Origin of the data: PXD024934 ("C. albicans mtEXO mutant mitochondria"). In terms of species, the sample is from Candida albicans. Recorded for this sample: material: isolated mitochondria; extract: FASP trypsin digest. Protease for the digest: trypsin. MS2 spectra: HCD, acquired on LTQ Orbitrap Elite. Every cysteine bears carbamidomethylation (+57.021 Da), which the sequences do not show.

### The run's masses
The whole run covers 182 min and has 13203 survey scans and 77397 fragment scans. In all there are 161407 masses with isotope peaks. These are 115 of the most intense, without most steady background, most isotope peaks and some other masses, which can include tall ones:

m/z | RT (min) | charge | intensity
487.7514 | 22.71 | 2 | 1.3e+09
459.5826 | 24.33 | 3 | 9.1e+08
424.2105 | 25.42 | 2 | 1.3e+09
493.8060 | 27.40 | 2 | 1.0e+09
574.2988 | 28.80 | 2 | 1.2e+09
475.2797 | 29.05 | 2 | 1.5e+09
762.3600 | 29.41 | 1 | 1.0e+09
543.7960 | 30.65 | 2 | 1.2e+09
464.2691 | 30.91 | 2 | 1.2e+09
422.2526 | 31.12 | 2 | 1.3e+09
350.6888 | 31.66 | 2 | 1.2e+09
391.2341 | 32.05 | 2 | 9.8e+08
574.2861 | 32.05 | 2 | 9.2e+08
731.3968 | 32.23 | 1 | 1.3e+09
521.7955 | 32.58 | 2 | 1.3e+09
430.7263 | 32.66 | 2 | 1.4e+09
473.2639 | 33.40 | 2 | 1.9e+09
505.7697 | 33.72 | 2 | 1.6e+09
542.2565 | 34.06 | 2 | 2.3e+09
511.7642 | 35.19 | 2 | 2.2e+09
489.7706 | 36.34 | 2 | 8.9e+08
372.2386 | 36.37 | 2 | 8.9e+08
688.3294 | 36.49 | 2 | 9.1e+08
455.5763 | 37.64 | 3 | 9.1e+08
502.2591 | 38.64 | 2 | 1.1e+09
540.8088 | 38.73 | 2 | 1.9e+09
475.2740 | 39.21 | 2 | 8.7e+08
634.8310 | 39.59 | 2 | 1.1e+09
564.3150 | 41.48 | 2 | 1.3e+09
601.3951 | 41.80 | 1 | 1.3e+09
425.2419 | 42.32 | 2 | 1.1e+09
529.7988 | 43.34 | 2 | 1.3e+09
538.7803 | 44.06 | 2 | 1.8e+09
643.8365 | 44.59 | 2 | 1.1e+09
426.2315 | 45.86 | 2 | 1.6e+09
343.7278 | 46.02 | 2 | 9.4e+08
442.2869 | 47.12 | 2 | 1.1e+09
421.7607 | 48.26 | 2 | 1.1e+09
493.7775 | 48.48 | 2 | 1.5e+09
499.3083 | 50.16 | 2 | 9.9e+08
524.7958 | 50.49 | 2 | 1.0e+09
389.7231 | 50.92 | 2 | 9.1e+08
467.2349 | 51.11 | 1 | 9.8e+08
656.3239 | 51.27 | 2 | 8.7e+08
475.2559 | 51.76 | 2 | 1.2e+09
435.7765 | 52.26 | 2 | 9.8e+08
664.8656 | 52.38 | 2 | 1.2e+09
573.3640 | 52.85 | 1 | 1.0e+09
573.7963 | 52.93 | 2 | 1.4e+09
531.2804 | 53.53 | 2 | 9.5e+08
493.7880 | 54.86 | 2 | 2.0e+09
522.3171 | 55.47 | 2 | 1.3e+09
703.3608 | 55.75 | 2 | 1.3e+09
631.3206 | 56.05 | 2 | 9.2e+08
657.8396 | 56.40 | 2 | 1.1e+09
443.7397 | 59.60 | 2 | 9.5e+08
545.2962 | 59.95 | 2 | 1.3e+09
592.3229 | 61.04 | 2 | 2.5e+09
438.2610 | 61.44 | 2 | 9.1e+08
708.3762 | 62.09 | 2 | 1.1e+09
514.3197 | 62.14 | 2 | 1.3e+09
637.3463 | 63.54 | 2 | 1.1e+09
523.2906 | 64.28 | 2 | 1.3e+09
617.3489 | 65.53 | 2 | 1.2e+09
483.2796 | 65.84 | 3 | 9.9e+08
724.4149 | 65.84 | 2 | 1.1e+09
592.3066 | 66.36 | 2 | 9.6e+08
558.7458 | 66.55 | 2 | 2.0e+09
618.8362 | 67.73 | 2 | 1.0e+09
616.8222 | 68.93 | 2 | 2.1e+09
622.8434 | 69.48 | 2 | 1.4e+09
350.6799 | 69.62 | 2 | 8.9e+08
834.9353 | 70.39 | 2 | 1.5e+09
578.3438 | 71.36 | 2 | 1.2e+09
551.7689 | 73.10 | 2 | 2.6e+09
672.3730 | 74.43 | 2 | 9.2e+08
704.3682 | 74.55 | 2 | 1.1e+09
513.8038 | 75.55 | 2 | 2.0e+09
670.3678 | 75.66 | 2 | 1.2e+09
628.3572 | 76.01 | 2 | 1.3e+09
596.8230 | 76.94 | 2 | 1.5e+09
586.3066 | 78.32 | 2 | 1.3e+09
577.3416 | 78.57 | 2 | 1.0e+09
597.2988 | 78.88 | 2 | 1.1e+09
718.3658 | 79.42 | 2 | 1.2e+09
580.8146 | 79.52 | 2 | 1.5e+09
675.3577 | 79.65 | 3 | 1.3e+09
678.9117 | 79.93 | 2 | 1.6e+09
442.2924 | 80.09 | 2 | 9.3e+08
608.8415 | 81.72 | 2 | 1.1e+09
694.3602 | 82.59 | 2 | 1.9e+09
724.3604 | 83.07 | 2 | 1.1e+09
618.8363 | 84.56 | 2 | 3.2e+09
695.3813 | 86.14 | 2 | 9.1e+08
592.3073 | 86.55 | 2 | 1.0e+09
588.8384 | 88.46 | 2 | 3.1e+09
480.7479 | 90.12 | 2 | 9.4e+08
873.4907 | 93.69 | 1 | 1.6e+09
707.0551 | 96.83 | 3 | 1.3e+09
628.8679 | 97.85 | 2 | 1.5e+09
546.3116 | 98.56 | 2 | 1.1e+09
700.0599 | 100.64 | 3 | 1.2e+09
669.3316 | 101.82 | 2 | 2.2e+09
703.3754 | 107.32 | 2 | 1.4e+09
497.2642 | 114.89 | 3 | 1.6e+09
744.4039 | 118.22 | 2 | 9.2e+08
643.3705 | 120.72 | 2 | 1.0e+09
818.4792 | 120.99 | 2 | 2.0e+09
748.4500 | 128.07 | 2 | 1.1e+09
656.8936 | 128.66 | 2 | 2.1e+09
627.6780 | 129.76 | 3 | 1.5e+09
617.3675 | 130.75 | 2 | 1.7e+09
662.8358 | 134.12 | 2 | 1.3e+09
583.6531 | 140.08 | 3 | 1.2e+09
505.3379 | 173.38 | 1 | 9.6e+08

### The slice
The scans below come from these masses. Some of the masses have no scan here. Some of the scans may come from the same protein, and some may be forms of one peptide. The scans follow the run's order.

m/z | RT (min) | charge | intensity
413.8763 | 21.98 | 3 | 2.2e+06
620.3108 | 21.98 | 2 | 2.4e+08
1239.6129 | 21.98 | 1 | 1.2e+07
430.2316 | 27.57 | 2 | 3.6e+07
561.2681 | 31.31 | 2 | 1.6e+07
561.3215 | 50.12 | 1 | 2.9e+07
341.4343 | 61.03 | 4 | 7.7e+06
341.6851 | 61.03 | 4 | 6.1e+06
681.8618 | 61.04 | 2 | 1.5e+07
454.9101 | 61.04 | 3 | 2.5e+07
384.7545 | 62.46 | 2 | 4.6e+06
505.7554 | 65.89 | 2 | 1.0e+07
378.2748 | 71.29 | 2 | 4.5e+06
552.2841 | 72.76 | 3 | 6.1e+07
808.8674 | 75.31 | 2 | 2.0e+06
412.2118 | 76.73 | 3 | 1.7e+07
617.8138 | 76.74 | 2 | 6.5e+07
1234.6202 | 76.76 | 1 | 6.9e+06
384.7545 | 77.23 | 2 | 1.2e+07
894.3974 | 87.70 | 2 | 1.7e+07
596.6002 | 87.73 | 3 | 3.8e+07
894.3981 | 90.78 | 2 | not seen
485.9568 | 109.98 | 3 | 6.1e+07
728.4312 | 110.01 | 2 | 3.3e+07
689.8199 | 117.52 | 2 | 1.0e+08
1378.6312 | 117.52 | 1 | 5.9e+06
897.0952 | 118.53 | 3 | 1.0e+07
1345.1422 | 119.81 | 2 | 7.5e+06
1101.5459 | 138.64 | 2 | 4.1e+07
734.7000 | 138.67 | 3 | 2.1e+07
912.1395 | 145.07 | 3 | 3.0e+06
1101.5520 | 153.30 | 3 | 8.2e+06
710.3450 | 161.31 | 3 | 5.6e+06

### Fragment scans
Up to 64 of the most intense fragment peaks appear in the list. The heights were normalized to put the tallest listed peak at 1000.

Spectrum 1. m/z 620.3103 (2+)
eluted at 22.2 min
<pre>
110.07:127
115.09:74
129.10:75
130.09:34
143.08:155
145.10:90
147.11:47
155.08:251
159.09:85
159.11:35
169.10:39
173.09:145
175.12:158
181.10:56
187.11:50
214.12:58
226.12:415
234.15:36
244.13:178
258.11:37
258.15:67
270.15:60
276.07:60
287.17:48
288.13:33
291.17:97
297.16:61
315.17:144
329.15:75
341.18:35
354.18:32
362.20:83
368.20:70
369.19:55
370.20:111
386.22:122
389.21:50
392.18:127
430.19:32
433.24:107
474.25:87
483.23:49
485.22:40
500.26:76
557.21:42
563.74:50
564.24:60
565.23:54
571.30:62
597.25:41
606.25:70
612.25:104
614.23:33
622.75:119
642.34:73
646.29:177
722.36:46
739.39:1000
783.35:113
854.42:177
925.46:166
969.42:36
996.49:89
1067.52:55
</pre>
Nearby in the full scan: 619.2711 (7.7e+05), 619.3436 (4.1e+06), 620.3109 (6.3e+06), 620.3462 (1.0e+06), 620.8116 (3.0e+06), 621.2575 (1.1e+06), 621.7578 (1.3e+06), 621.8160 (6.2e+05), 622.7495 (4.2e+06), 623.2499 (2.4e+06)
Labelled peaks: 175.12 y1 +R | 386.22 y3 +PN | 500.26 y4 +N | 571.30 y5 +A | 642.34 y6 +A | 739.39 y7 +P | 370.20 y7^2 | 925.46 y9 +AD | 996.49 y10 +A | 1067.52 y11 +A | 173.09 b2 +AT | 244.13 b3 +A | 315.17 b4 +A | 369.19 y3-NH3 | 483.23 y4-NH3 | 722.36 y7-NH3 | 155.08 b2-H2O | 226.12 b3-H2O | 297.16 b4-H2O | 368.20 b5-H2O | 145.10 a2 | 287.17 a4 | 115.09 int. AA-CO | 143.08 int. AA | 169.10 int. PA | 214.12 int. AAA | 258.11 int. AAD | 329.15 int. AAAD | 354.18 int. PAAN
Sequences that fit:
1. ATAAADPAANPNR [99%]
Protein: NADH dehydrogenase [ubiquinone] flavoprotein 1, mitochondrial (NDH51, Q59TD5)

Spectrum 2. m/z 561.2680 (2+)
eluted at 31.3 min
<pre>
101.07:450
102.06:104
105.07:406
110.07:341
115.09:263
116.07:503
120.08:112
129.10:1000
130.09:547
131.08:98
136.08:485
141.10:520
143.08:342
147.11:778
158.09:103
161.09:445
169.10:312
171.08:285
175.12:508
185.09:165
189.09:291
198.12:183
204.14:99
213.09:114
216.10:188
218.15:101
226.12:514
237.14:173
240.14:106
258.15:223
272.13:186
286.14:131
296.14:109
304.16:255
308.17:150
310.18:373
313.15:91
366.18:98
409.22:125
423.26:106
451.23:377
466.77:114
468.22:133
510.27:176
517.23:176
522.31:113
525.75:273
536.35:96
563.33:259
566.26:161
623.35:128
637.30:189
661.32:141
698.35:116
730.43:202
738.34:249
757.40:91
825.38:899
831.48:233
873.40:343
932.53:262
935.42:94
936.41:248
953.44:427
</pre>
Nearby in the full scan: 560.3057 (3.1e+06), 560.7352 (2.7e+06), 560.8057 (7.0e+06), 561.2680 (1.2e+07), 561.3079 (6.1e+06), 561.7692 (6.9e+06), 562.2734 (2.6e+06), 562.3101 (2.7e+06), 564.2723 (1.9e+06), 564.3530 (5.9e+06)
Labelled peaks: 175.12 y1 +R | 304.16 y2 +E | 451.23 y3 +F | 566.26 y4 +D | 637.30 y5 +A | 738.34 y6 +T | 825.38 y7 +S | 953.44 y8 +Q | 525.75 y9^2 +P | 169.10 b2 +AP | 158.09 y1-NH3 | 935.42 y8-H2O | 936.41 y8-NH3 | 517.23 y9-NH3^2 | 366.18 b4-H2O | 468.22 b5-NH3 | 141.10 a2 | 313.15 int. PQS | 101.07 immonium Q | 102.06 immonium E | 120.08 immonium F
Sequences that fit:
1. APQSTADFER [99%]
Protein: rRNA biogenesis protein RRP5 (CAALFM_C202540WA, A0A1D8PGR5)

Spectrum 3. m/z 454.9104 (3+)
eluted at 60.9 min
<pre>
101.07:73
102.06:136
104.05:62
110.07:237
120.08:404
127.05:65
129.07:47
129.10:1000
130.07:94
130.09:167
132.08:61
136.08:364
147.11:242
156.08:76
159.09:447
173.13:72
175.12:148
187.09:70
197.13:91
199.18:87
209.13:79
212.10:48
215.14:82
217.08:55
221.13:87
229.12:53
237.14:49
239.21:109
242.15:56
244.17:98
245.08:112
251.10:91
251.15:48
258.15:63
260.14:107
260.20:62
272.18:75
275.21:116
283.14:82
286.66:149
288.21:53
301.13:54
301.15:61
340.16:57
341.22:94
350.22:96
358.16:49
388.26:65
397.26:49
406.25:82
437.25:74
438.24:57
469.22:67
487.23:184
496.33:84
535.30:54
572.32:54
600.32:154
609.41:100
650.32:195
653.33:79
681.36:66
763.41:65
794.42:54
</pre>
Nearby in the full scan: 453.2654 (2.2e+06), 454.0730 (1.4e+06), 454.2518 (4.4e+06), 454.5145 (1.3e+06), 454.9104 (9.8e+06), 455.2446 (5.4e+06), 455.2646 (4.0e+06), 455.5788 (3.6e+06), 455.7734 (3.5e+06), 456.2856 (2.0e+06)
Labelled peaks: 147.11 y1 +K | 275.21 y2 +K | 406.25 y3 +M | 535.30 y4 +E | 650.32 y5 +D | 763.41 y6 +I | 301.15 b3 +GDK | 487.23 b4 +W | 600.32 b5 +I | 129.10 y1-H2O | 130.09 y1-NH3 | 283.14 b3-H2O | 469.22 b4-H2O | 572.32 a5 | 358.16 int. IDE | 102.06 immonium E | 104.05 immonium M | 159.09 immonium W
Sequences that fit:
1. GDKWIIDEMKK [99%]
Protein: NADH dehydrogenase [ubiquinone] flavoprotein 1, mitochondrial (NDH51, Q59TD5)

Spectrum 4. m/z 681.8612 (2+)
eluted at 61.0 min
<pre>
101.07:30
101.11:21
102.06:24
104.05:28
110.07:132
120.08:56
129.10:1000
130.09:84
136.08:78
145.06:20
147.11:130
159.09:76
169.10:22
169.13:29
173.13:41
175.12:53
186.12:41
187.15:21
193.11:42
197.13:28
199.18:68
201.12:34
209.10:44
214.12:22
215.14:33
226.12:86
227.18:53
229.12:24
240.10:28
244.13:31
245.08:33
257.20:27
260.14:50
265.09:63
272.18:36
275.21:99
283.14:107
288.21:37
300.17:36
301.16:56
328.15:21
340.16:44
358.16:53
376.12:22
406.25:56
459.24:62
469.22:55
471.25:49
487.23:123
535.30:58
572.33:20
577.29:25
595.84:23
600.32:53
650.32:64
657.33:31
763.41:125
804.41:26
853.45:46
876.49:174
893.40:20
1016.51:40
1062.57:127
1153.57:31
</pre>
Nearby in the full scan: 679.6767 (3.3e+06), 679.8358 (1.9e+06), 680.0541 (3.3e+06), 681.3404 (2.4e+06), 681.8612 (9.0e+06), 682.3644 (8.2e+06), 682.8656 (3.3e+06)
Same neutral mass as scan 3, in a different charge state and at about the same time. The peaks in common include scan 3's b4, b5, y1, y2, y3, y4, y5 and y6.
Labelled peaks: 147.11 y1 +K | 275.21 y2 +K | 406.25 y3 +M | 535.30 y4 +E | 650.32 y5 +D | 763.41 y6 +I | 876.49 y7 +I | 1062.57 y8 +W | 595.84 y9^2 +K | 301.16 b3 +GDK | 487.23 b4 +W | 600.32 b5 +I | 129.10 y1-H2O | 130.09 y1-NH3 | 257.20 y2-H2O | 283.14 b3-H2O | 469.22 b4-H2O | 145.06 a2 | 459.24 a4 | 358.16 int. IDE | 376.12 int. DEM | 471.25 int. IIDE | 101.11 immonium K | 102.06 immonium E | 104.05 immonium M | 159.09 immonium W
Sequences that fit:
1. GDKWIIDEMKK [99%]
Protein: NADH dehydrogenase [ubiquinone] flavoprotein 1, mitochondrial (NDH51, Q59TD5)

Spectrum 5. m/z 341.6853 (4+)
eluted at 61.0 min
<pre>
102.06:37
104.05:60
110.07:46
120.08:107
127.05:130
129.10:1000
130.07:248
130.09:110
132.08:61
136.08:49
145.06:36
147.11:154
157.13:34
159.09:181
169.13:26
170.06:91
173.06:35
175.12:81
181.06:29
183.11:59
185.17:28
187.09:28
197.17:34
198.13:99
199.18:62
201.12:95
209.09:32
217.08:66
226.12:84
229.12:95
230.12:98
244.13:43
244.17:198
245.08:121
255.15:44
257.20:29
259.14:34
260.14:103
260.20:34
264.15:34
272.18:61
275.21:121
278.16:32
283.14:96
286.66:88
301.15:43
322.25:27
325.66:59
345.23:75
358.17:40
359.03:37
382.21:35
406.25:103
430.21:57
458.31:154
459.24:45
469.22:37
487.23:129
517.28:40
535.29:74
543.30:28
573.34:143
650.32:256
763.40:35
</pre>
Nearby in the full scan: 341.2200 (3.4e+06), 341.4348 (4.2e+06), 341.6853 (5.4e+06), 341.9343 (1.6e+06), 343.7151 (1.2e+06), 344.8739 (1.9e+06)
Labelled peaks: 147.11 y1 +K | 275.21 y2 +K | 406.25 y3 +M | 535.29 y4 +E | 650.32 y5 +D | 325.66 y5^2 | 763.40 y6 +I | 382.21 y6^2 | 173.06 b2 +GD | 301.15 b3 +K | 487.23 b4 +W | 129.10 y1-H2O | 130.09 y1-NH3 | 257.20 y2-H2O | 517.28 y4-H2O | 259.14 y4-H2O^2 | 283.14 b3-H2O | 469.22 b4-H2O | 145.06 a2 | 459.24 a4 | 430.21 int. DKW | 543.30 int. DKWI | 102.06 immonium E | 104.05 immonium M | 159.09 immonium W
Sequences that fit:
1. GDKWIIDEMKK via the M+1 peak [99%]
Protein: NADH dehydrogenase [ubiquinone] flavoprotein 1, mitochondrial (NDH51, Q59TD5)

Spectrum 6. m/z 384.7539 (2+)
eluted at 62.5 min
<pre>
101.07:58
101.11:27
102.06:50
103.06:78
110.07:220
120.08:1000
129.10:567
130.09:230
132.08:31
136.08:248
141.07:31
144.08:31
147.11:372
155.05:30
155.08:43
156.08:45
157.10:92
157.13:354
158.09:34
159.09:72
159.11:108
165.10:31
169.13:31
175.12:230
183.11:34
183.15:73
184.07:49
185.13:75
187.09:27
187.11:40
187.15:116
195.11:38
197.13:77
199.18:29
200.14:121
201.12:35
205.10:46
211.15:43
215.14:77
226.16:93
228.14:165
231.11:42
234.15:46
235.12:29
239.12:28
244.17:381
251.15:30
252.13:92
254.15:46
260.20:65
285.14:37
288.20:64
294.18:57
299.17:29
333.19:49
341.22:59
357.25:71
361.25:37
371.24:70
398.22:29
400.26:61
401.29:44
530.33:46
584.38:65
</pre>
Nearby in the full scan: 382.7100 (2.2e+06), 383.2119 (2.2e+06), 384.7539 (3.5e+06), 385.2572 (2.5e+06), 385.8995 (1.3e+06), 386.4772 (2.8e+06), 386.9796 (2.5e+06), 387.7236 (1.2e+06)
Labelled peaks: 147.11 y1 +K | 244.17 y2 +P | 357.25 y3 +L | 584.38 y5 +NI | 185.13 b2 +AL | 299.17 b3 +N | 129.10 y1-H2O | 130.09 y1-NH3 | 226.16 y2-H2O | 157.13 a2 | 341.22 int. LNI | 101.11 immonium K
Sequences that fit:
1. ALNILPK [75%]
2. something unlisted [25%]
Protein: rRNA biogenesis protein RRP5 (CAALFM_C202540WA, A0A1D8PGR5), if the peptide is right

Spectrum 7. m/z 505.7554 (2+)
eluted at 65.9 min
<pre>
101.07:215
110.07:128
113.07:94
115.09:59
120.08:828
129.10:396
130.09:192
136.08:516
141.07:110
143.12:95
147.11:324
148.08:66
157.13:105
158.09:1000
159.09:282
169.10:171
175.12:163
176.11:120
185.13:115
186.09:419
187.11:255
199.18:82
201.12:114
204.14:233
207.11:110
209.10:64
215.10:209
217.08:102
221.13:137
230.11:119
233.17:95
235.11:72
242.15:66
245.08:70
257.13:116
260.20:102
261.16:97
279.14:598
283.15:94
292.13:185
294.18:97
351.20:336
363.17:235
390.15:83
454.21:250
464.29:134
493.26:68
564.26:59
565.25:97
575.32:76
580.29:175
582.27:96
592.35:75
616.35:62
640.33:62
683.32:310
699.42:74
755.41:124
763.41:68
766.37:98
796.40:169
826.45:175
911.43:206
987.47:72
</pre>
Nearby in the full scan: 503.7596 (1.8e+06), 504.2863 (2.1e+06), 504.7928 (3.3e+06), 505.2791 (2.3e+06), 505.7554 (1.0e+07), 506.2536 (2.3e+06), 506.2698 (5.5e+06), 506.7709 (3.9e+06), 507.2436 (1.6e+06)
Labelled peaks: 147.11 y1 +K | 294.18 y2 +F | 454.21 y3 +C | 582.27 y4 +Q | 683.32 y5 +T | 796.40 y6 +I | 911.43 y7 +D | 215.10 b2 +VD | 129.10 y1-H2O | 130.09 y1-NH3 | 564.26 y4-H2O | 565.25 y4-NH3 | 187.11 a2 | 390.15 int. TQC | 101.07 immonium Q | 120.08 immonium F
Sequences that fit:
1. VDITQCFK [99%]
Protein: rRNA biogenesis protein RRP5 (CAALFM_C202540WA, A0A1D8PGR5)

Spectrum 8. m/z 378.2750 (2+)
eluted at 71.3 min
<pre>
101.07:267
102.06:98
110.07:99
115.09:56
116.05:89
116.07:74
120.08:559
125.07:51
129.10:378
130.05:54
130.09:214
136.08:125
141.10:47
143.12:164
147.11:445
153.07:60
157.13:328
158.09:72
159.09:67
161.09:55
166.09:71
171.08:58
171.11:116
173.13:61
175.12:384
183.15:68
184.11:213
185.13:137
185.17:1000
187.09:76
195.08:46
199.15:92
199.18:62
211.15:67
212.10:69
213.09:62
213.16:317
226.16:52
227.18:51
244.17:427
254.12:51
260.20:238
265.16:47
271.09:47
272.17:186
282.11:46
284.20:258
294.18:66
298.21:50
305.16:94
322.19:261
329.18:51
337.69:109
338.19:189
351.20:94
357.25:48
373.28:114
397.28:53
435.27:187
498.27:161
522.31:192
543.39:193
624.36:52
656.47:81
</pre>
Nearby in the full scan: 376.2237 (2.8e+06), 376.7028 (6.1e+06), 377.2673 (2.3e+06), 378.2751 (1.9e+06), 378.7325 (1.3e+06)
Labelled peaks: 147.11 y1 +K | 260.20 y2 +L | 373.28 y3 +L | 543.39 y5 +AV | 656.47 y6 +L | 213.16 b2 +VL | 284.20 b3 +A | 129.10 y1-H2O | 130.09 y1-NH3 | 185.17 a2 | 397.28 int. LAVL
Sequences that fit:
1. VLAVLLK [95%]
Protein: rRNA biogenesis protein RRP5 (CAALFM_C202540WA, A0A1D8PGR5)

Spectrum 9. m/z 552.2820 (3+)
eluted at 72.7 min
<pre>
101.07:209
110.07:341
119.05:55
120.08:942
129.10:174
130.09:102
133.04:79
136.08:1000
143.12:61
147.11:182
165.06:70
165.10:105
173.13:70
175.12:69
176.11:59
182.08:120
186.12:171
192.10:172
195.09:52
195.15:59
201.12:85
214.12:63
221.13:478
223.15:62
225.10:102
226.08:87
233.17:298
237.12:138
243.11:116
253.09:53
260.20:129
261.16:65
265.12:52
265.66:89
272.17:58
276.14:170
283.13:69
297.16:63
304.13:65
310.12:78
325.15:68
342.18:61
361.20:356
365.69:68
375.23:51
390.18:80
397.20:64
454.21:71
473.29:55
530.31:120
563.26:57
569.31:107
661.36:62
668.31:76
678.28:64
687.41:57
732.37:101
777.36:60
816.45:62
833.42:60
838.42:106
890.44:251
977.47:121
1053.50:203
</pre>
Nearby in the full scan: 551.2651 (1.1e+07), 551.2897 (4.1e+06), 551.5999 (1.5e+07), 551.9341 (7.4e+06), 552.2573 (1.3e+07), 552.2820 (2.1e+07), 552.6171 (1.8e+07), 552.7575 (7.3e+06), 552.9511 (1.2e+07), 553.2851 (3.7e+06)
Labelled peaks: 147.11 y1 +K | 260.20 y2 +L | 375.23 y3 +D | 569.31 y5 +GH | 732.37 y6 +Y | 833.42 y7 +T | 890.44 y8 +G | 1053.50 y9 +Y | 261.16 b2 +IF | 129.10 y1-H2O | 130.09 y1-NH3 | 233.17 a2 | 186.12 int. NV-CO | 195.09 int. GH | 214.12 int. NV | 225.10 int. HD-CO | 237.12 int. TY-CO | 243.11 int. QN | 253.09 int. HD | 265.12 int. TY | 276.14 int. FQ | 310.12 int. GHD | 342.18 int. QNV | 390.18 int. FQN | 101.07 immonium Q | 110.07 immonium H | 120.08 immonium F | 136.08 immonium Y
Sequences that fit:
1. IFQNVYGTYGHDLK [99%]
Protein: NADH dehydrogenase [ubiquinone] flavoprotein 1, mitochondrial (NDH51, Q59TD5)

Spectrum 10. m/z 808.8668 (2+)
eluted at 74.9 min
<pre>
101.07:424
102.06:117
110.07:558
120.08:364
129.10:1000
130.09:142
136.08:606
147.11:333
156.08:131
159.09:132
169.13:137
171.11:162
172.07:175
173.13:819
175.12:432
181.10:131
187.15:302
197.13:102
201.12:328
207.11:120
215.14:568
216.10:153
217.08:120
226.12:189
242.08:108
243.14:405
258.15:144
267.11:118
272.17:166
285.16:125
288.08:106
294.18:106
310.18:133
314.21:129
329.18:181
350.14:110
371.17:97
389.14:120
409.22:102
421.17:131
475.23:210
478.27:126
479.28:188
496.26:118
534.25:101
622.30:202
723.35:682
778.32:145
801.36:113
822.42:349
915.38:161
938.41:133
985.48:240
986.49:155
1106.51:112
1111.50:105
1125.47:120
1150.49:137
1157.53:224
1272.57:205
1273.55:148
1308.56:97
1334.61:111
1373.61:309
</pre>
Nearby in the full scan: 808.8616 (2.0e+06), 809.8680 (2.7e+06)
Labelled peaks: 175.12 y1 +R | 475.23 y4 +GNE | 622.30 y5 +F | 723.35 y6 +T | 822.42 y7 +V | 985.48 y8 +Y | 1157.53 y10 +GD | 1272.57 y11 +D | 1373.61 y12 +T | 243.14 b2 +IE | 215.14 a2 | 288.08 int. DGD | 389.14 int. TDGD | 102.06 immonium E | 120.08 immonium F | 136.08 immonium Y
Sequences that fit:
1. IETDGDYVTFGNER via the M+1 peak [90%]
Protein: Ammonium permease (FRP3, A0A1D8PHP8)

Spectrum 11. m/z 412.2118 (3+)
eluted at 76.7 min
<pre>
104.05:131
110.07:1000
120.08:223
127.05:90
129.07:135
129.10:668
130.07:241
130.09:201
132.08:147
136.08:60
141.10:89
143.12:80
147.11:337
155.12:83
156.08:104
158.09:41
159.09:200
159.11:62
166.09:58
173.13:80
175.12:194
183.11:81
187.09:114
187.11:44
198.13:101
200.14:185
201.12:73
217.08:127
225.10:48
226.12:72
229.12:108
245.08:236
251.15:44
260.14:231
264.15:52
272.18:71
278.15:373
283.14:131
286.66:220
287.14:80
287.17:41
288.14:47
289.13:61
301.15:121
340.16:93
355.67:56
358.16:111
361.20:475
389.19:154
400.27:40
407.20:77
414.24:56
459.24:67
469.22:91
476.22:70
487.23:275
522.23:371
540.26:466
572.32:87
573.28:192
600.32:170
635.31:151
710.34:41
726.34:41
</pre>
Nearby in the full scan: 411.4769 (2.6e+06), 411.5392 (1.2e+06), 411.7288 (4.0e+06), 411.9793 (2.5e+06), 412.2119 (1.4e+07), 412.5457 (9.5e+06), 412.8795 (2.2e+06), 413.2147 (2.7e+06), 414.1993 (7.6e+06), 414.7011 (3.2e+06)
Relative to scan 4, this peptide measures about 128.09 Da lighter. Recurring here: scan 4's b3, b4, b5 and y1. Moved by the same mass: scan 4's y3 to 278.15 (y2 here), y4 to 407.20 (y3 here), y5 to 522.23 (y4 here), y6 to 635.31 (y5 here).
Labelled peaks: 147.11 y1 +K | 278.15 y2 +M | 407.20 y3 +E | 522.23 y4 +D | 635.31 y5 +I | 301.15 b3 +GDK | 487.23 b4 +W | 600.32 b5 +I | 129.10 y1-H2O | 130.09 y1-NH3 | 389.19 y3-H2O | 283.14 b3-H2O | 469.22 b4-H2O | 459.24 a4 | 572.32 a5 | 358.16 int. IDE | 104.05 immonium M | 159.09 immonium W
Sequences that fit:
1. GDKWIIDEMK [99%]
Protein: NADH dehydrogenase [ubiquinone] flavoprotein 1, mitochondrial (NDH51, Q59TD5)

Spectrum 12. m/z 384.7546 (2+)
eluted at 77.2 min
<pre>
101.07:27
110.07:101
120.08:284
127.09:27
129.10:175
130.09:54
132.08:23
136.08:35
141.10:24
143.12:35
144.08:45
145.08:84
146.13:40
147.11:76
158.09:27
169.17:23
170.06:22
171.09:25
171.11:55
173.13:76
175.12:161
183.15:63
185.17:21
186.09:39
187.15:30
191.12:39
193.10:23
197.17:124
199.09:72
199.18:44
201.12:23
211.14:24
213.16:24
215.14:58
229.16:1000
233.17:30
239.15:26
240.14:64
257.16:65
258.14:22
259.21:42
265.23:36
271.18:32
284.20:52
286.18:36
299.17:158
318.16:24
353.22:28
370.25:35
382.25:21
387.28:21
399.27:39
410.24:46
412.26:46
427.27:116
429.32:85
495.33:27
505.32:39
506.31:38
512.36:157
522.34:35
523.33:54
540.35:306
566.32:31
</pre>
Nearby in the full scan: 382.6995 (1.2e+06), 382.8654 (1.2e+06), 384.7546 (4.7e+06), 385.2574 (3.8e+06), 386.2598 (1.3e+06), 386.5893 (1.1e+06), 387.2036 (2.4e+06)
Labelled peaks: no assignments
Sequences that fit: unidentified

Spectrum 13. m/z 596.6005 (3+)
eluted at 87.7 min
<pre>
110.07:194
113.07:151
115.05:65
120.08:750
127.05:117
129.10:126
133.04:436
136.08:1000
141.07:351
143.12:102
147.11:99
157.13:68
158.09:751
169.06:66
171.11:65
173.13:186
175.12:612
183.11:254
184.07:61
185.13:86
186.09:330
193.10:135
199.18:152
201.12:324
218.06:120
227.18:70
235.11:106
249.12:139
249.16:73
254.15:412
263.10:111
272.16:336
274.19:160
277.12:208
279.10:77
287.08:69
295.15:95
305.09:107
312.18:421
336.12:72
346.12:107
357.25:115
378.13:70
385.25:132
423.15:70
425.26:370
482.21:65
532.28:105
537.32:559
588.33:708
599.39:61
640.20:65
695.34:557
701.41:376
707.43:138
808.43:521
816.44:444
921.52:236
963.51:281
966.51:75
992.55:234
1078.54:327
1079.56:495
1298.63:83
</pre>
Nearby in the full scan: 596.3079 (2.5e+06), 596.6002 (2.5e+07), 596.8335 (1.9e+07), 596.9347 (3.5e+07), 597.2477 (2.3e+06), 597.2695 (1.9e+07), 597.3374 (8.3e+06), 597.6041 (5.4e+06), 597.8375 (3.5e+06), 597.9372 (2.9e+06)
Labelled peaks: 175.12 y1 +R | 312.18 y2 +H | 425.26 y3 +I | 588.33 y4 +Y | 701.41 y5 +I | 816.44 y6 +D | 963.51 y7 +F | 1078.54 y8 +D | 1298.63 y10 +GY | 186.09 b2 +NA | 346.12 b3 +C | 295.15 y2-NH3 | 169.06 b2-NH3 | 158.09 a2 | 218.06 int. CG | 235.11 int. DF-CO | 263.10 int. DF | 279.10 int. YD | 287.08 int. CGS-H2O | 305.09 int. CGS | 336.12 int. GYD | 378.13 int. DFD | 423.15 int. SGYD | 110.07 immonium H | 120.08 immonium F | 133.04 immonium C(cam) | 136.08 immonium Y
Sequences that fit:
1. NACGSGYDFDIYIHR [99%]
Protein: NADH dehydrogenase [ubiquinone] flavoprotein 1, mitochondrial (NDH51, Q59TD5)
Probably mixed in: ISALIYEEVR (2+), giving 201.12 b2 | 272.16 b3 | 274.19 y2 | 385.25 b4 | 532.28 y4 | 695.34 y5 | 808.43 y6 | 992.55 y8

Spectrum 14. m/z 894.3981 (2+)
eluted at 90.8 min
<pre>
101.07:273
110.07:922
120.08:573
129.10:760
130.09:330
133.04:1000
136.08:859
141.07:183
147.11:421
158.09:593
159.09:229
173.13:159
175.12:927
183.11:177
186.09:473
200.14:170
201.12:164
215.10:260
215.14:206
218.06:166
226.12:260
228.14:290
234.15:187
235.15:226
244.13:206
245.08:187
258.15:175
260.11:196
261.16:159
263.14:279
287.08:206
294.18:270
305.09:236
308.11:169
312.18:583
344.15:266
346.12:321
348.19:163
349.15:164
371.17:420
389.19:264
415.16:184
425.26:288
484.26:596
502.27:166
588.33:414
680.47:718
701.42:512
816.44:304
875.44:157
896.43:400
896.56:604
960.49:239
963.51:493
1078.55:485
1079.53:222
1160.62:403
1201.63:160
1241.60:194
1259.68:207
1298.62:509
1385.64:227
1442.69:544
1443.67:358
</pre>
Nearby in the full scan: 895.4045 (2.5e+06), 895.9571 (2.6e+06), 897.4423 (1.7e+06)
Same neutral mass as scan 13, in a different charge state, but 3 min later. Recurring here: that scan's y2, y3, y4, y5, y6, y7, y8 and y10.
Labelled peaks: 175.12 y1 +R | 312.18 y2 +H | 425.26 y3 +I | 588.33 y4 +Y | 701.42 y5 +I | 816.44 y6 +D | 963.51 y7 +F | 1078.55 y8 +D | 1241.60 y9 +Y | 1298.62 y10 +G | 1385.64 y11 +S | 1442.69 y12 +G | 186.09 b2 +NA | 346.12 b3 +C | 158.09 a2 | 218.06 int. CG | 287.08 int. CGS-H2O | 305.09 int. CGS | 110.07 immonium H | 120.08 immonium F | 133.04 immonium C(cam) | 136.08 immonium Y
Sequences that fit:
1. NACGSGYDFDIYIHR [99%]
Protein: NADH dehydrogenase [ubiquinone] flavoprotein 1, mitochondrial (NDH51, Q59TD5)

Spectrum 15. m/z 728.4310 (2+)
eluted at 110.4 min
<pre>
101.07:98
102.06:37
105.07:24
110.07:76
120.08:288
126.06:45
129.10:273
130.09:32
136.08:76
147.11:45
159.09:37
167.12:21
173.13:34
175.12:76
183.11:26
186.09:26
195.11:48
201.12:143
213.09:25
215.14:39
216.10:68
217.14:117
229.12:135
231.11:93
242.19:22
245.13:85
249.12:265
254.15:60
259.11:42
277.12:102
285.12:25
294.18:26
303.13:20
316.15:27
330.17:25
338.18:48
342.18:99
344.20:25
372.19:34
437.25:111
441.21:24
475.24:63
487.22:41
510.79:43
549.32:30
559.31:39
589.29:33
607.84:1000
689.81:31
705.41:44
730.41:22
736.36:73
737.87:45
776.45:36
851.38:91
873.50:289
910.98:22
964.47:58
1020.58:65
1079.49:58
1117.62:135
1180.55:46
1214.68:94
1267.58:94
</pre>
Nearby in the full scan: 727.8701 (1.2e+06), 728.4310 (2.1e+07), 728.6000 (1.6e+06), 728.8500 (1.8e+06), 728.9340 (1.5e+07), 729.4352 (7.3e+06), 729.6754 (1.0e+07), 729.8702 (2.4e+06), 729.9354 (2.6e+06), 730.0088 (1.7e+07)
Labelled peaks: 175.12 y1 +R | 549.32 y5 | 705.41 y7 +GV | 776.45 y8 +A | 873.50 y9 +P | 437.25 y9^2 | 1020.58 y10 +F | 510.79 y10^2 | 1117.62 y11 +P | 559.31 y11^2 | 1214.68 y12 +P | 607.84 y12^2 | 242.19 b2 +LK | 167.12 int. PP-CO | 195.11 int. PP | 217.14 int. PF-CO | 245.13 int. PF | 342.18 int. PPF | 120.08 immonium F
Sequences that fit:
1. LKPPFPAGVGLFGR [99%]
Protein: NADH dehydrogenase [ubiquinone] flavoprotein 1, mitochondrial (NDH51, Q59TD5)

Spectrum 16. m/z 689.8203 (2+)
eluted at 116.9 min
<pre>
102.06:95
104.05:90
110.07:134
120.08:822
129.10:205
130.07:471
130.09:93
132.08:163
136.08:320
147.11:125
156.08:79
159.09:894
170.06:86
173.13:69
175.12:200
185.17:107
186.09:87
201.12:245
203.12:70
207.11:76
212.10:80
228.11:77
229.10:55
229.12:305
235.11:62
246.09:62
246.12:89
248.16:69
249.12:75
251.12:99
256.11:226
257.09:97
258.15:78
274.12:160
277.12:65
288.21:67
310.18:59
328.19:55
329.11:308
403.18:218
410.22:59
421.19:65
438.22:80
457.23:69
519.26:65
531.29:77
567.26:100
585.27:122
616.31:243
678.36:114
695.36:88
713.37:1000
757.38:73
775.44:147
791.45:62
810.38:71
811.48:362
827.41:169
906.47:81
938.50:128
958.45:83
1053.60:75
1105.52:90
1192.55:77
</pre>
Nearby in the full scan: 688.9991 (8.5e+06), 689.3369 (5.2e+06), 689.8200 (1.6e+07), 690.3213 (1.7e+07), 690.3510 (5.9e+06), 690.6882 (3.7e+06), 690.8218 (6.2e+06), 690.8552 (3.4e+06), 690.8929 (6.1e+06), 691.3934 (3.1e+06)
Labelled peaks: 147.11 y1 +K | 519.26 y4 +GWE | 616.31 y5 +P | 713.37 y6 +P | 827.41 y7 +N | 958.45 y8 +M | 1105.52 y9 +F | 1192.55 y10 +S | 274.12 b2 +WS | 421.19 b3 +F | 129.10 y1-H2O | 130.09 y1-NH3 | 258.15 y2-H2O | 695.36 y6-H2O | 810.38 y7-NH3 | 256.11 b2-H2O | 403.18 b3-H2O | 246.12 a2 | 207.11 int. SF-CO | 212.10 int. NP | 235.11 int. SF | 246.09 int. MN | 438.22 int. PPGW | 567.26 int. PPGWE | 102.06 immonium E | 104.05 immonium M | 120.08 immonium F | 159.09 immonium W
Sequences that fit:
1. WSFMNPPGWEK [99%]
Protein: NADH dehydrogenase [ubiquinone] flavoprotein 1, mitochondrial (NDH51, Q59TD5)
Probably mixed in: FEKEFENAYDLFEVQR (3+), giving 175.12 y1 | 531.29 y4 | 678.36 y5 | 791.45 y6 | 906.47 y7

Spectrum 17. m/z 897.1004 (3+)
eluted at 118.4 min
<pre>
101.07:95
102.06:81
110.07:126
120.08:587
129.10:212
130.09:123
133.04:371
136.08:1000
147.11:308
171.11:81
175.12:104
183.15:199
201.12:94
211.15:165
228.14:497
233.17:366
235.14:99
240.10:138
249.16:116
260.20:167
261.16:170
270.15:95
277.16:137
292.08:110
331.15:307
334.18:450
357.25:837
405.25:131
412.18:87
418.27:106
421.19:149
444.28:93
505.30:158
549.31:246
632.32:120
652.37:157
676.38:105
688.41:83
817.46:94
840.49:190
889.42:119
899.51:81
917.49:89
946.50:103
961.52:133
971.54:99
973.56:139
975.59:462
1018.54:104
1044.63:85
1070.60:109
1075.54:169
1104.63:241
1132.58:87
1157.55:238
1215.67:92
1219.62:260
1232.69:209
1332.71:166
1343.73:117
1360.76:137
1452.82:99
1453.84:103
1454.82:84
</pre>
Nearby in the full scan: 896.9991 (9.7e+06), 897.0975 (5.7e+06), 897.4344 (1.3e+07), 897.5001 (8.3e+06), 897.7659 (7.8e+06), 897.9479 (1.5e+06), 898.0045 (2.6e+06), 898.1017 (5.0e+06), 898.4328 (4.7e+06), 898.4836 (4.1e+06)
Labelled peaks: 147.11 y1 +K | 260.20 y2 +L | 357.25 y3 +P | 688.41 y6 +MSI | 817.46 y7 +E | 946.50 y8 +E | 1075.54 y9 +E | 261.16 b2 +LF | 421.19 b3 +C | 1157.55 b10 | 129.10 y1-H2O | 130.09 y1-NH3 | 233.17 a2 | 102.06 immonium E | 110.07 immonium H | 120.08 immonium F | 133.04 immonium C(cam)
Sequences that fit:
1. LFCISGHVNEPCTVEEEMSIPLK [90%]
Protein: NADH dehydrogenase [ubiquinone] flavoprotein 1, mitochondrial (NDH51, Q59TD5)
Probably mixed in: LNIPATIVMPTPTPSIK (2+), giving 228.14 b2 | 444.28 y4 | 840.49 y8 | 1070.60 y10 | 1452.82 y14

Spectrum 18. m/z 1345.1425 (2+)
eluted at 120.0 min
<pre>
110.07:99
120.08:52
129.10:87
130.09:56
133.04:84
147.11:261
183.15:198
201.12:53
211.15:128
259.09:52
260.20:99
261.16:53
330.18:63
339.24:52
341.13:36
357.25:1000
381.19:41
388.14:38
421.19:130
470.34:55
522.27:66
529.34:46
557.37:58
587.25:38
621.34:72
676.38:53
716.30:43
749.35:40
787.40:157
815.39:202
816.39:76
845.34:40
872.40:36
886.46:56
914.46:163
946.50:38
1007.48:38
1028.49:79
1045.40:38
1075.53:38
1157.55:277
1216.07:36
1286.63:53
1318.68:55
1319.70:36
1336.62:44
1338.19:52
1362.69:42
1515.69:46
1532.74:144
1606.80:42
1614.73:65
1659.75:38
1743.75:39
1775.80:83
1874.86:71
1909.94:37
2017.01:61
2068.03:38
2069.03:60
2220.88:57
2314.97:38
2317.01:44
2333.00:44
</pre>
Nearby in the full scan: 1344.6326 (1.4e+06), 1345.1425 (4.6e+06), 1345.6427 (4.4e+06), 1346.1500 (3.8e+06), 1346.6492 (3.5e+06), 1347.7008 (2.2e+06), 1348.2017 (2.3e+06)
Same neutral mass as scan 17, in a different charge state, but 2 min later. Shared peaks include scan 17's b2, b3, b10, y1, y2, y3, y8 and y9.
Labelled peaks: 147.11 y1 +K | 260.20 y2 +L | 357.25 y3 +P | 470.34 y4 +I | 557.37 y5 +S | 946.50 y8 +EEM | 1075.53 y9 +E | 1532.74 y13 | 1775.80 y15 +NE | 261.16 b2 +LF | 421.19 b3 +C | 815.39 b7 | 914.46 b8 +V | 1028.49 b9 +N | 1157.55 b10 +E | 1515.69 b13 +PCT | 1614.73 b14 +V | 872.40 b15^2 +E | 2333.00 b20 | 129.10 y1-H2O | 130.09 y1-NH3 | 339.24 y3-H2O | 749.35 b13-H2O^2 | 787.40 a7 | 886.46 a8 | 1336.62 precursor-NH3^2 | 183.15 int. IP-CO | 201.12 int. IS | 211.15 int. IP | 259.09 int. EE | 381.19 int. SGHV | 388.14 int. EEE | 587.25 int. PCTVE | 716.30 int. PCTVEE | 110.07 immonium H | 120.08 immonium F | 133.04 immonium C(cam)
Sequences that fit:
1. LFCISGHVNEPCTVEEEMSIPLK [99%]
Protein: NADH dehydrogenase [ubiquinone] flavoprotein 1, mitochondrial (NDH51, Q59TD5)

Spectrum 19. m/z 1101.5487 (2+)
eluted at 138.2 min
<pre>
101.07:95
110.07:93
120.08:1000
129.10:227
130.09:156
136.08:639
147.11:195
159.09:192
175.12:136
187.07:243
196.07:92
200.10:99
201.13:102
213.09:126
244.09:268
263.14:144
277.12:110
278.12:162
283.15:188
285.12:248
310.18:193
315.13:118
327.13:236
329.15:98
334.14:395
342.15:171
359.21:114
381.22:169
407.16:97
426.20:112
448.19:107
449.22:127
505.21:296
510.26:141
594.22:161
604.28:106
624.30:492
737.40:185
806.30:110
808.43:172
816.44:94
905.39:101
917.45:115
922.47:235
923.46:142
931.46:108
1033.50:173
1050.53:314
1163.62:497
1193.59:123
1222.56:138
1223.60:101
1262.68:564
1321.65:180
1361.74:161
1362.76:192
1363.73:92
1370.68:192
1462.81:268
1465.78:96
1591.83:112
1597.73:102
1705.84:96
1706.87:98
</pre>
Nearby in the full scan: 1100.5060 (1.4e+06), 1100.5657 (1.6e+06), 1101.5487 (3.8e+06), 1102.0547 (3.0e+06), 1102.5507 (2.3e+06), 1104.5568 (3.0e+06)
Labelled peaks: 147.11 y1 +K | 310.18 y2 +Y | 381.22 y3 +A | 510.26 y4 +E | 624.30 y5 +N | 808.43 y7 +AI | 922.47 y8 +N | 1050.53 y9 +Q | 1163.62 y10 +L | 1262.68 y11 +V | 1361.74 y12 +V | 1462.81 y13 +T | 187.07 b2 +GE | 334.14 b3 +F | 129.10 y1-H2O | 130.09 y1-NH3 | 1033.50 y9-NH3 | 594.22 b5-NH3 | 201.13 int. TV | 244.09 int. NE | 277.12 int. EF | 278.12 int. YN | 315.13 int. NEA | 407.16 int. YNE | 101.07 immonium Q | 120.08 immonium F | 136.08 immonium Y | 1362.76 y12 M+1
Sequences that fit:
1. GEFYNETVVLQNAINEAYK [99%]
Protein: NADH dehydrogenase [ubiquinone] flavoprotein 1, mitochondrial (NDH51, Q59TD5)

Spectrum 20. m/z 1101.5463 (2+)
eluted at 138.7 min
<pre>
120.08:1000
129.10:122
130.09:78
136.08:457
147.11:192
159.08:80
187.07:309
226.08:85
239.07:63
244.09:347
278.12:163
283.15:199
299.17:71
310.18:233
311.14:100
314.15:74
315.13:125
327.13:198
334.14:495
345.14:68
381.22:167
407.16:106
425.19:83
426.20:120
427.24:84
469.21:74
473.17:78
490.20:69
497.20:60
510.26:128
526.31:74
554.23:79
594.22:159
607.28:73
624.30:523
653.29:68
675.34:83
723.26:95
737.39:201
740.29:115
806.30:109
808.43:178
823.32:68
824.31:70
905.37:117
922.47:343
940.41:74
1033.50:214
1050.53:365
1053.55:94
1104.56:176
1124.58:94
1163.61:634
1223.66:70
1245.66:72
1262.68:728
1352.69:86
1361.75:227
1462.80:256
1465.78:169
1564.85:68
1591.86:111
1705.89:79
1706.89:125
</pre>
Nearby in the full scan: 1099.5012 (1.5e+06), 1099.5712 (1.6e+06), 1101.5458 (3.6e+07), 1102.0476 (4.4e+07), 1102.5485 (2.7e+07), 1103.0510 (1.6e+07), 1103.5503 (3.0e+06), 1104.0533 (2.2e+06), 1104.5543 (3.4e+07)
The same precursor as scan 19. The peaks in common include that scan's y5, y7, y8, y9, y10, y11, y12 and y13.
Labelled peaks: 147.11 y1 +K | 310.18 y2 +Y | 381.22 y3 +A | 510.26 y4 +E | 624.30 y5 +N | 737.39 y6 +I | 808.43 y7 +A | 922.47 y8 +N | 1050.53 y9 +Q | 1163.61 y10 +L | 1262.68 y11 +V | 1361.75 y12 +V | 1462.80 y13 +T | 1591.86 y14 +E | 1705.89 y15 +N | 187.07 b2 +GE | 334.14 b3 +F | 497.20 b4 +Y | 740.29 b6 +NE | 940.41 b8 +TV | 129.10 y1-H2O | 130.09 y1-NH3 | 607.28 y5-NH3 | 1033.50 y9-NH3 | 1245.66 y11-NH3 | 594.22 b5-NH3 | 723.26 b6-NH3 | 823.32 b7-H2O | 824.31 b7-NH3 | 159.08 a2 | 469.21 a4 | 226.08 int. NE-H2O | 244.09 int. NE | 278.12 int. YN | 283.15 int. FY-CO | 299.17 int. NAI | 311.14 int. FY | 314.15 int. QNA | 315.13 int. NEA | 327.13 int. NET-H2O | 345.14 int. NET | 407.16 int. YNE | 425.19 int. FYN | 554.23 int. EFYN | 120.08 immonium F | 136.08 immonium Y | 1706.89 y15 M+1
Sequences that fit:
1. GEFYNETVVLQNAINEAYK [99%]
Protein: NADH dehydrogenase [ubiquinone] flavoprotein 1, mitochondrial (NDH51, Q59TD5)

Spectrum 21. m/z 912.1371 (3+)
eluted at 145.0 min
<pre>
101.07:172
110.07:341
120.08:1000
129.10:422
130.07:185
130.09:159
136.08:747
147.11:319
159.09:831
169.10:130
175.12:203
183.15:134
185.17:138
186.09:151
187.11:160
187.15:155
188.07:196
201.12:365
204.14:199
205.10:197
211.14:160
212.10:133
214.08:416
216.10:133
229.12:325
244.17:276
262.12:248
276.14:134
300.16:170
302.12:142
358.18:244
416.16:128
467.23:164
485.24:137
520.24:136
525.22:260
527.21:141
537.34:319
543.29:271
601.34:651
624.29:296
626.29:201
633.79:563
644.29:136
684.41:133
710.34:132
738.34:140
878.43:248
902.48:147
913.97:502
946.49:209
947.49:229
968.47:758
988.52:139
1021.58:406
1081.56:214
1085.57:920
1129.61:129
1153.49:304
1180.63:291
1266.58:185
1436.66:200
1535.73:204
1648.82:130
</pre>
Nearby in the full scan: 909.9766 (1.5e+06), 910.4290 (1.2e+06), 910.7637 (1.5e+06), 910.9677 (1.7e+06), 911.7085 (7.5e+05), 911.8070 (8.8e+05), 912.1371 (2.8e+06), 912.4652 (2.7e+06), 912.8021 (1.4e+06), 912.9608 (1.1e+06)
Labelled peaks: 147.11 y1 +K | 244.17 y2 +P | 601.34 y5 +PIM[Oxidation] | 988.52 y10 | 1085.57 y11 +P | 543.29 y11^2 | 525.22 b5 | 624.29 b6 +V | 738.34 b8 +GG | 520.24 b10^2 +WD | 1153.49 b11 +N | 1266.58 b12 +L | 633.79 b12^2 | 1436.66 b14 +LG | 1535.73 b15 +V | 1648.82 b16 +I | 129.10 y1-H2O | 130.09 y1-NH3 | 537.34 y5-CH4SO | 1180.63 y12-H2O | 710.34 b14-NH3^2 | 212.10 int. PGG | 358.18 int. PIM[Oxidation] | 485.24 int. PGGSSV | 110.07 immonium H | 159.09 immonium W
Sequences that fit:
1. HCGGIVGGWDNLLGVIPGGSSVPIM[Oxidation]PK via the M+1 peak [90%]
Protein: NADH dehydrogenase [ubiquinone] flavoprotein 1, mitochondrial (NDH51, Q59TD5)

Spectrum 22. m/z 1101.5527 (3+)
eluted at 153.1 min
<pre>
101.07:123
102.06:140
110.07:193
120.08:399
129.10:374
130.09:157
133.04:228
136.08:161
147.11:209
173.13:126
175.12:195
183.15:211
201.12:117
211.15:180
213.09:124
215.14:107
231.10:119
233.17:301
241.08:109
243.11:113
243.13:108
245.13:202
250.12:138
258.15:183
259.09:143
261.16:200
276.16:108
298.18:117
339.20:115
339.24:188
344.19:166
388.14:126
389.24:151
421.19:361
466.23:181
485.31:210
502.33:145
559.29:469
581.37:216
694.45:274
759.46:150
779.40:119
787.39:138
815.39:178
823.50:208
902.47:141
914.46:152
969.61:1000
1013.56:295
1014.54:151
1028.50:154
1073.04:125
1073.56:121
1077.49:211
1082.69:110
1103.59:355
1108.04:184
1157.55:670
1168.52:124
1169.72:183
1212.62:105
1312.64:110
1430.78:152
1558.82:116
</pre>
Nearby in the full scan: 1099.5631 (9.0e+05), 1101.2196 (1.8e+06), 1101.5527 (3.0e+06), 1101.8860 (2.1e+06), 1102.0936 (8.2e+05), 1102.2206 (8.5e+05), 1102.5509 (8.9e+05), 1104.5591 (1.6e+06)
Labelled peaks: 147.11 y1 +K | 276.16 y2 +E | 389.24 y3 +L | 502.33 y4 +L | 759.46 y6 +KE | 969.61 y8 +PL | 485.31 y8^2 | 1082.69 y9 +I | 1169.72 y10 +S | 261.16 b2 +LF | 421.19 b3 +C | 815.39 b7 | 914.46 b8 +V | 1028.50 b9 +N | 1157.55 b10 +E | 129.10 y1-H2O | 130.09 y1-NH3 | 258.15 y2-H2O | 233.17 a2 | 787.39 a7 | 173.13 int. IS-CO | 183.15 int. IP-CO | 201.12 int. IS | 211.15 int. IP | 215.14 int. EL-CO | 231.10 int. EE-CO | 241.08 int. EE-H2O | 243.13 int. EL | 259.09 int. EE | 298.18 int. SIP | 339.24 int. PLK | 581.37 int. PLKEL | 694.45 int. PLKELL | 102.06 immonium E | 110.07 immonium H | 120.08 immonium F | 133.04 immonium C(cam)
Sequences that fit:
1. LFCISGHVNEPCTVEEEMSIPLKELLEK via the M+1 peak [99%]
Protein: NADH dehydrogenase [ubiquinone] flavoprotein 1, mitochondrial (NDH51, Q59TD5)

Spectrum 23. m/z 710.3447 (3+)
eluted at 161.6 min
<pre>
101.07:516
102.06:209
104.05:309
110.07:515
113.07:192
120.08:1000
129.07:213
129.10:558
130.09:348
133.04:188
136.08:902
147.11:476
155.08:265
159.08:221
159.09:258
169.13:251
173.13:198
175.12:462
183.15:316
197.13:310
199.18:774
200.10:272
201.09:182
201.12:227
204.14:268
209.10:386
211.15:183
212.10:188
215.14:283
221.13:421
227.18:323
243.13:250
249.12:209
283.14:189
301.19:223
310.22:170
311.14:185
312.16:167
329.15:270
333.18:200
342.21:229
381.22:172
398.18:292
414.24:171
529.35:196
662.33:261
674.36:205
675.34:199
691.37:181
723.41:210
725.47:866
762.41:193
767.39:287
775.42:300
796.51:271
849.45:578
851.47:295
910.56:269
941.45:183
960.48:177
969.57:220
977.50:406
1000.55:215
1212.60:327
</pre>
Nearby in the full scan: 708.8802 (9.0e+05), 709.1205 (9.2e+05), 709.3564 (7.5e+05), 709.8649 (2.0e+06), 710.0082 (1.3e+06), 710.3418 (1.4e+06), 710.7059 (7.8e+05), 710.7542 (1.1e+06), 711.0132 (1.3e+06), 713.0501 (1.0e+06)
Labelled peaks: 147.11 y1 +K | 204.14 y2 +G | 333.18 y3 +E | 662.33 y6 +ESI | 775.42 y7 +I | 129.10 y1-H2O | 130.09 y1-NH3 | 102.06 immonium E | 104.05 immonium M | 133.04 immonium C(cam) | 136.08 immonium Y
Sequences that fit:
1. GMGAYICGEETALIESIEGK via the M+1 peak [60%]
2. something unlisted [40%]
Protein: NADH dehydrogenase [ubiquinone] flavoprotein 1, mitochondrial (NDH51, Q59TD5), if the peptide is right

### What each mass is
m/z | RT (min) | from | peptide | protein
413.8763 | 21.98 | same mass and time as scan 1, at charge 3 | ATAAADPAANPNR | NDH51
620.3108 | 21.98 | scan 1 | ATAAADPAANPNR | NDH51
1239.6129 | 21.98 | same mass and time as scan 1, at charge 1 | ATAAADPAANPNR | NDH51
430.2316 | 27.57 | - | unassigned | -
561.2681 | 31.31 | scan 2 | APQSTADFER | rRNA biogenesis protein RRP5 (A0A1D8PGR5)
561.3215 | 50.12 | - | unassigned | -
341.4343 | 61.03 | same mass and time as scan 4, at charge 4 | GDKWIIDEMKK | NDH51
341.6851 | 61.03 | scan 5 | GDKWIIDEMKK via the M+1 peak | NDH51
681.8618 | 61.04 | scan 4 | GDKWIIDEMKK | NDH51
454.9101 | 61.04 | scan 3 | GDKWIIDEMKK | NDH51
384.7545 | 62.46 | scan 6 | ALNILPK (uncertain) | rRNA biogenesis protein RRP5 (A0A1D8PGR5), if the peptide is right
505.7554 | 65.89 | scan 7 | VDITQCFK | rRNA biogenesis protein RRP5 (A0A1D8PGR5)
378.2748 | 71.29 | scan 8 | VLAVLLK | rRNA biogenesis protein RRP5 (A0A1D8PGR5)
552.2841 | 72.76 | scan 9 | IFQNVYGTYGHDLK | NDH51
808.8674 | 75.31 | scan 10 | IETDGDYVTFGNER via the M+1 peak | FRP3
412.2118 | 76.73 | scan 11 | GDKWIIDEMK | NDH51
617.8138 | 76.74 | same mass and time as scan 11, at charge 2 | GDKWIIDEMK | NDH51
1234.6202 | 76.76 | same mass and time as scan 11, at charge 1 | GDKWIIDEMK | NDH51
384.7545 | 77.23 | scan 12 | unassigned | -
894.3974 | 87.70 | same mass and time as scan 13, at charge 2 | NACGSGYDFDIYIHR | NDH51
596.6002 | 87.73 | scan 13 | NACGSGYDFDIYIHR | NDH51
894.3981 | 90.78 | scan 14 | NACGSGYDFDIYIHR | NDH51
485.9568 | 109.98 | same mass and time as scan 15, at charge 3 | LKPPFPAGVGLFGR | NDH51
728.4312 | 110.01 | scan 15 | LKPPFPAGVGLFGR | NDH51
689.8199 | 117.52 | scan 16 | WSFMNPPGWEK | NDH51
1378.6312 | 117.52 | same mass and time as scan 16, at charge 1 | WSFMNPPGWEK | NDH51
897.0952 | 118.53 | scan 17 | LFCISGHVNEPCTVEEEMSIPLK | NDH51
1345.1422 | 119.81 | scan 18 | LFCISGHVNEPCTVEEEMSIPLK | NDH51
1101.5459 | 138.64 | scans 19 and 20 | GEFYNETVVLQNAINEAYK | NDH51
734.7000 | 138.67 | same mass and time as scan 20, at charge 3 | GEFYNETVVLQNAINEAYK | NDH51
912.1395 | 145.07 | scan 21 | HCGGIVGGWDNLLGVIPGGSSVPIM[Oxidation]PK via the M+1 peak | NDH51
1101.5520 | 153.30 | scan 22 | LFCISGHVNEPCTVEEEMSIPLKELLEK via the M+1 peak | NDH51
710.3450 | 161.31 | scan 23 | GMGAYICGEETALIESIEGK via the M+1 peak (uncertain) | NDH51, if the peptide is right

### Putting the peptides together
- Scans 1, 3, 4, 5, 9, 11, 13, 14, 15, 16, 17, 18, 19, 20, 21 and 22: 11 peptides of NADH dehydrogenase [ubiquinone] flavoprotein 1, mitochondrial (NDH51, Q59TD5). These scans cover residues 17-29, 40-53, 71-81, 98-108, 162-180, 187-201, 227-240 and 277-331 of its 490 residues. Scan 23 may belong here too.
- Scans 2, 7 and 8: 3 peptides of rRNA biogenesis protein RRP5 (CAALFM_C202540WA, A0A1D8PGR5). These scans cover residues 369-375, 893-900 and 1447-1456 of its 1722 residues. Scan 6 may belong here too.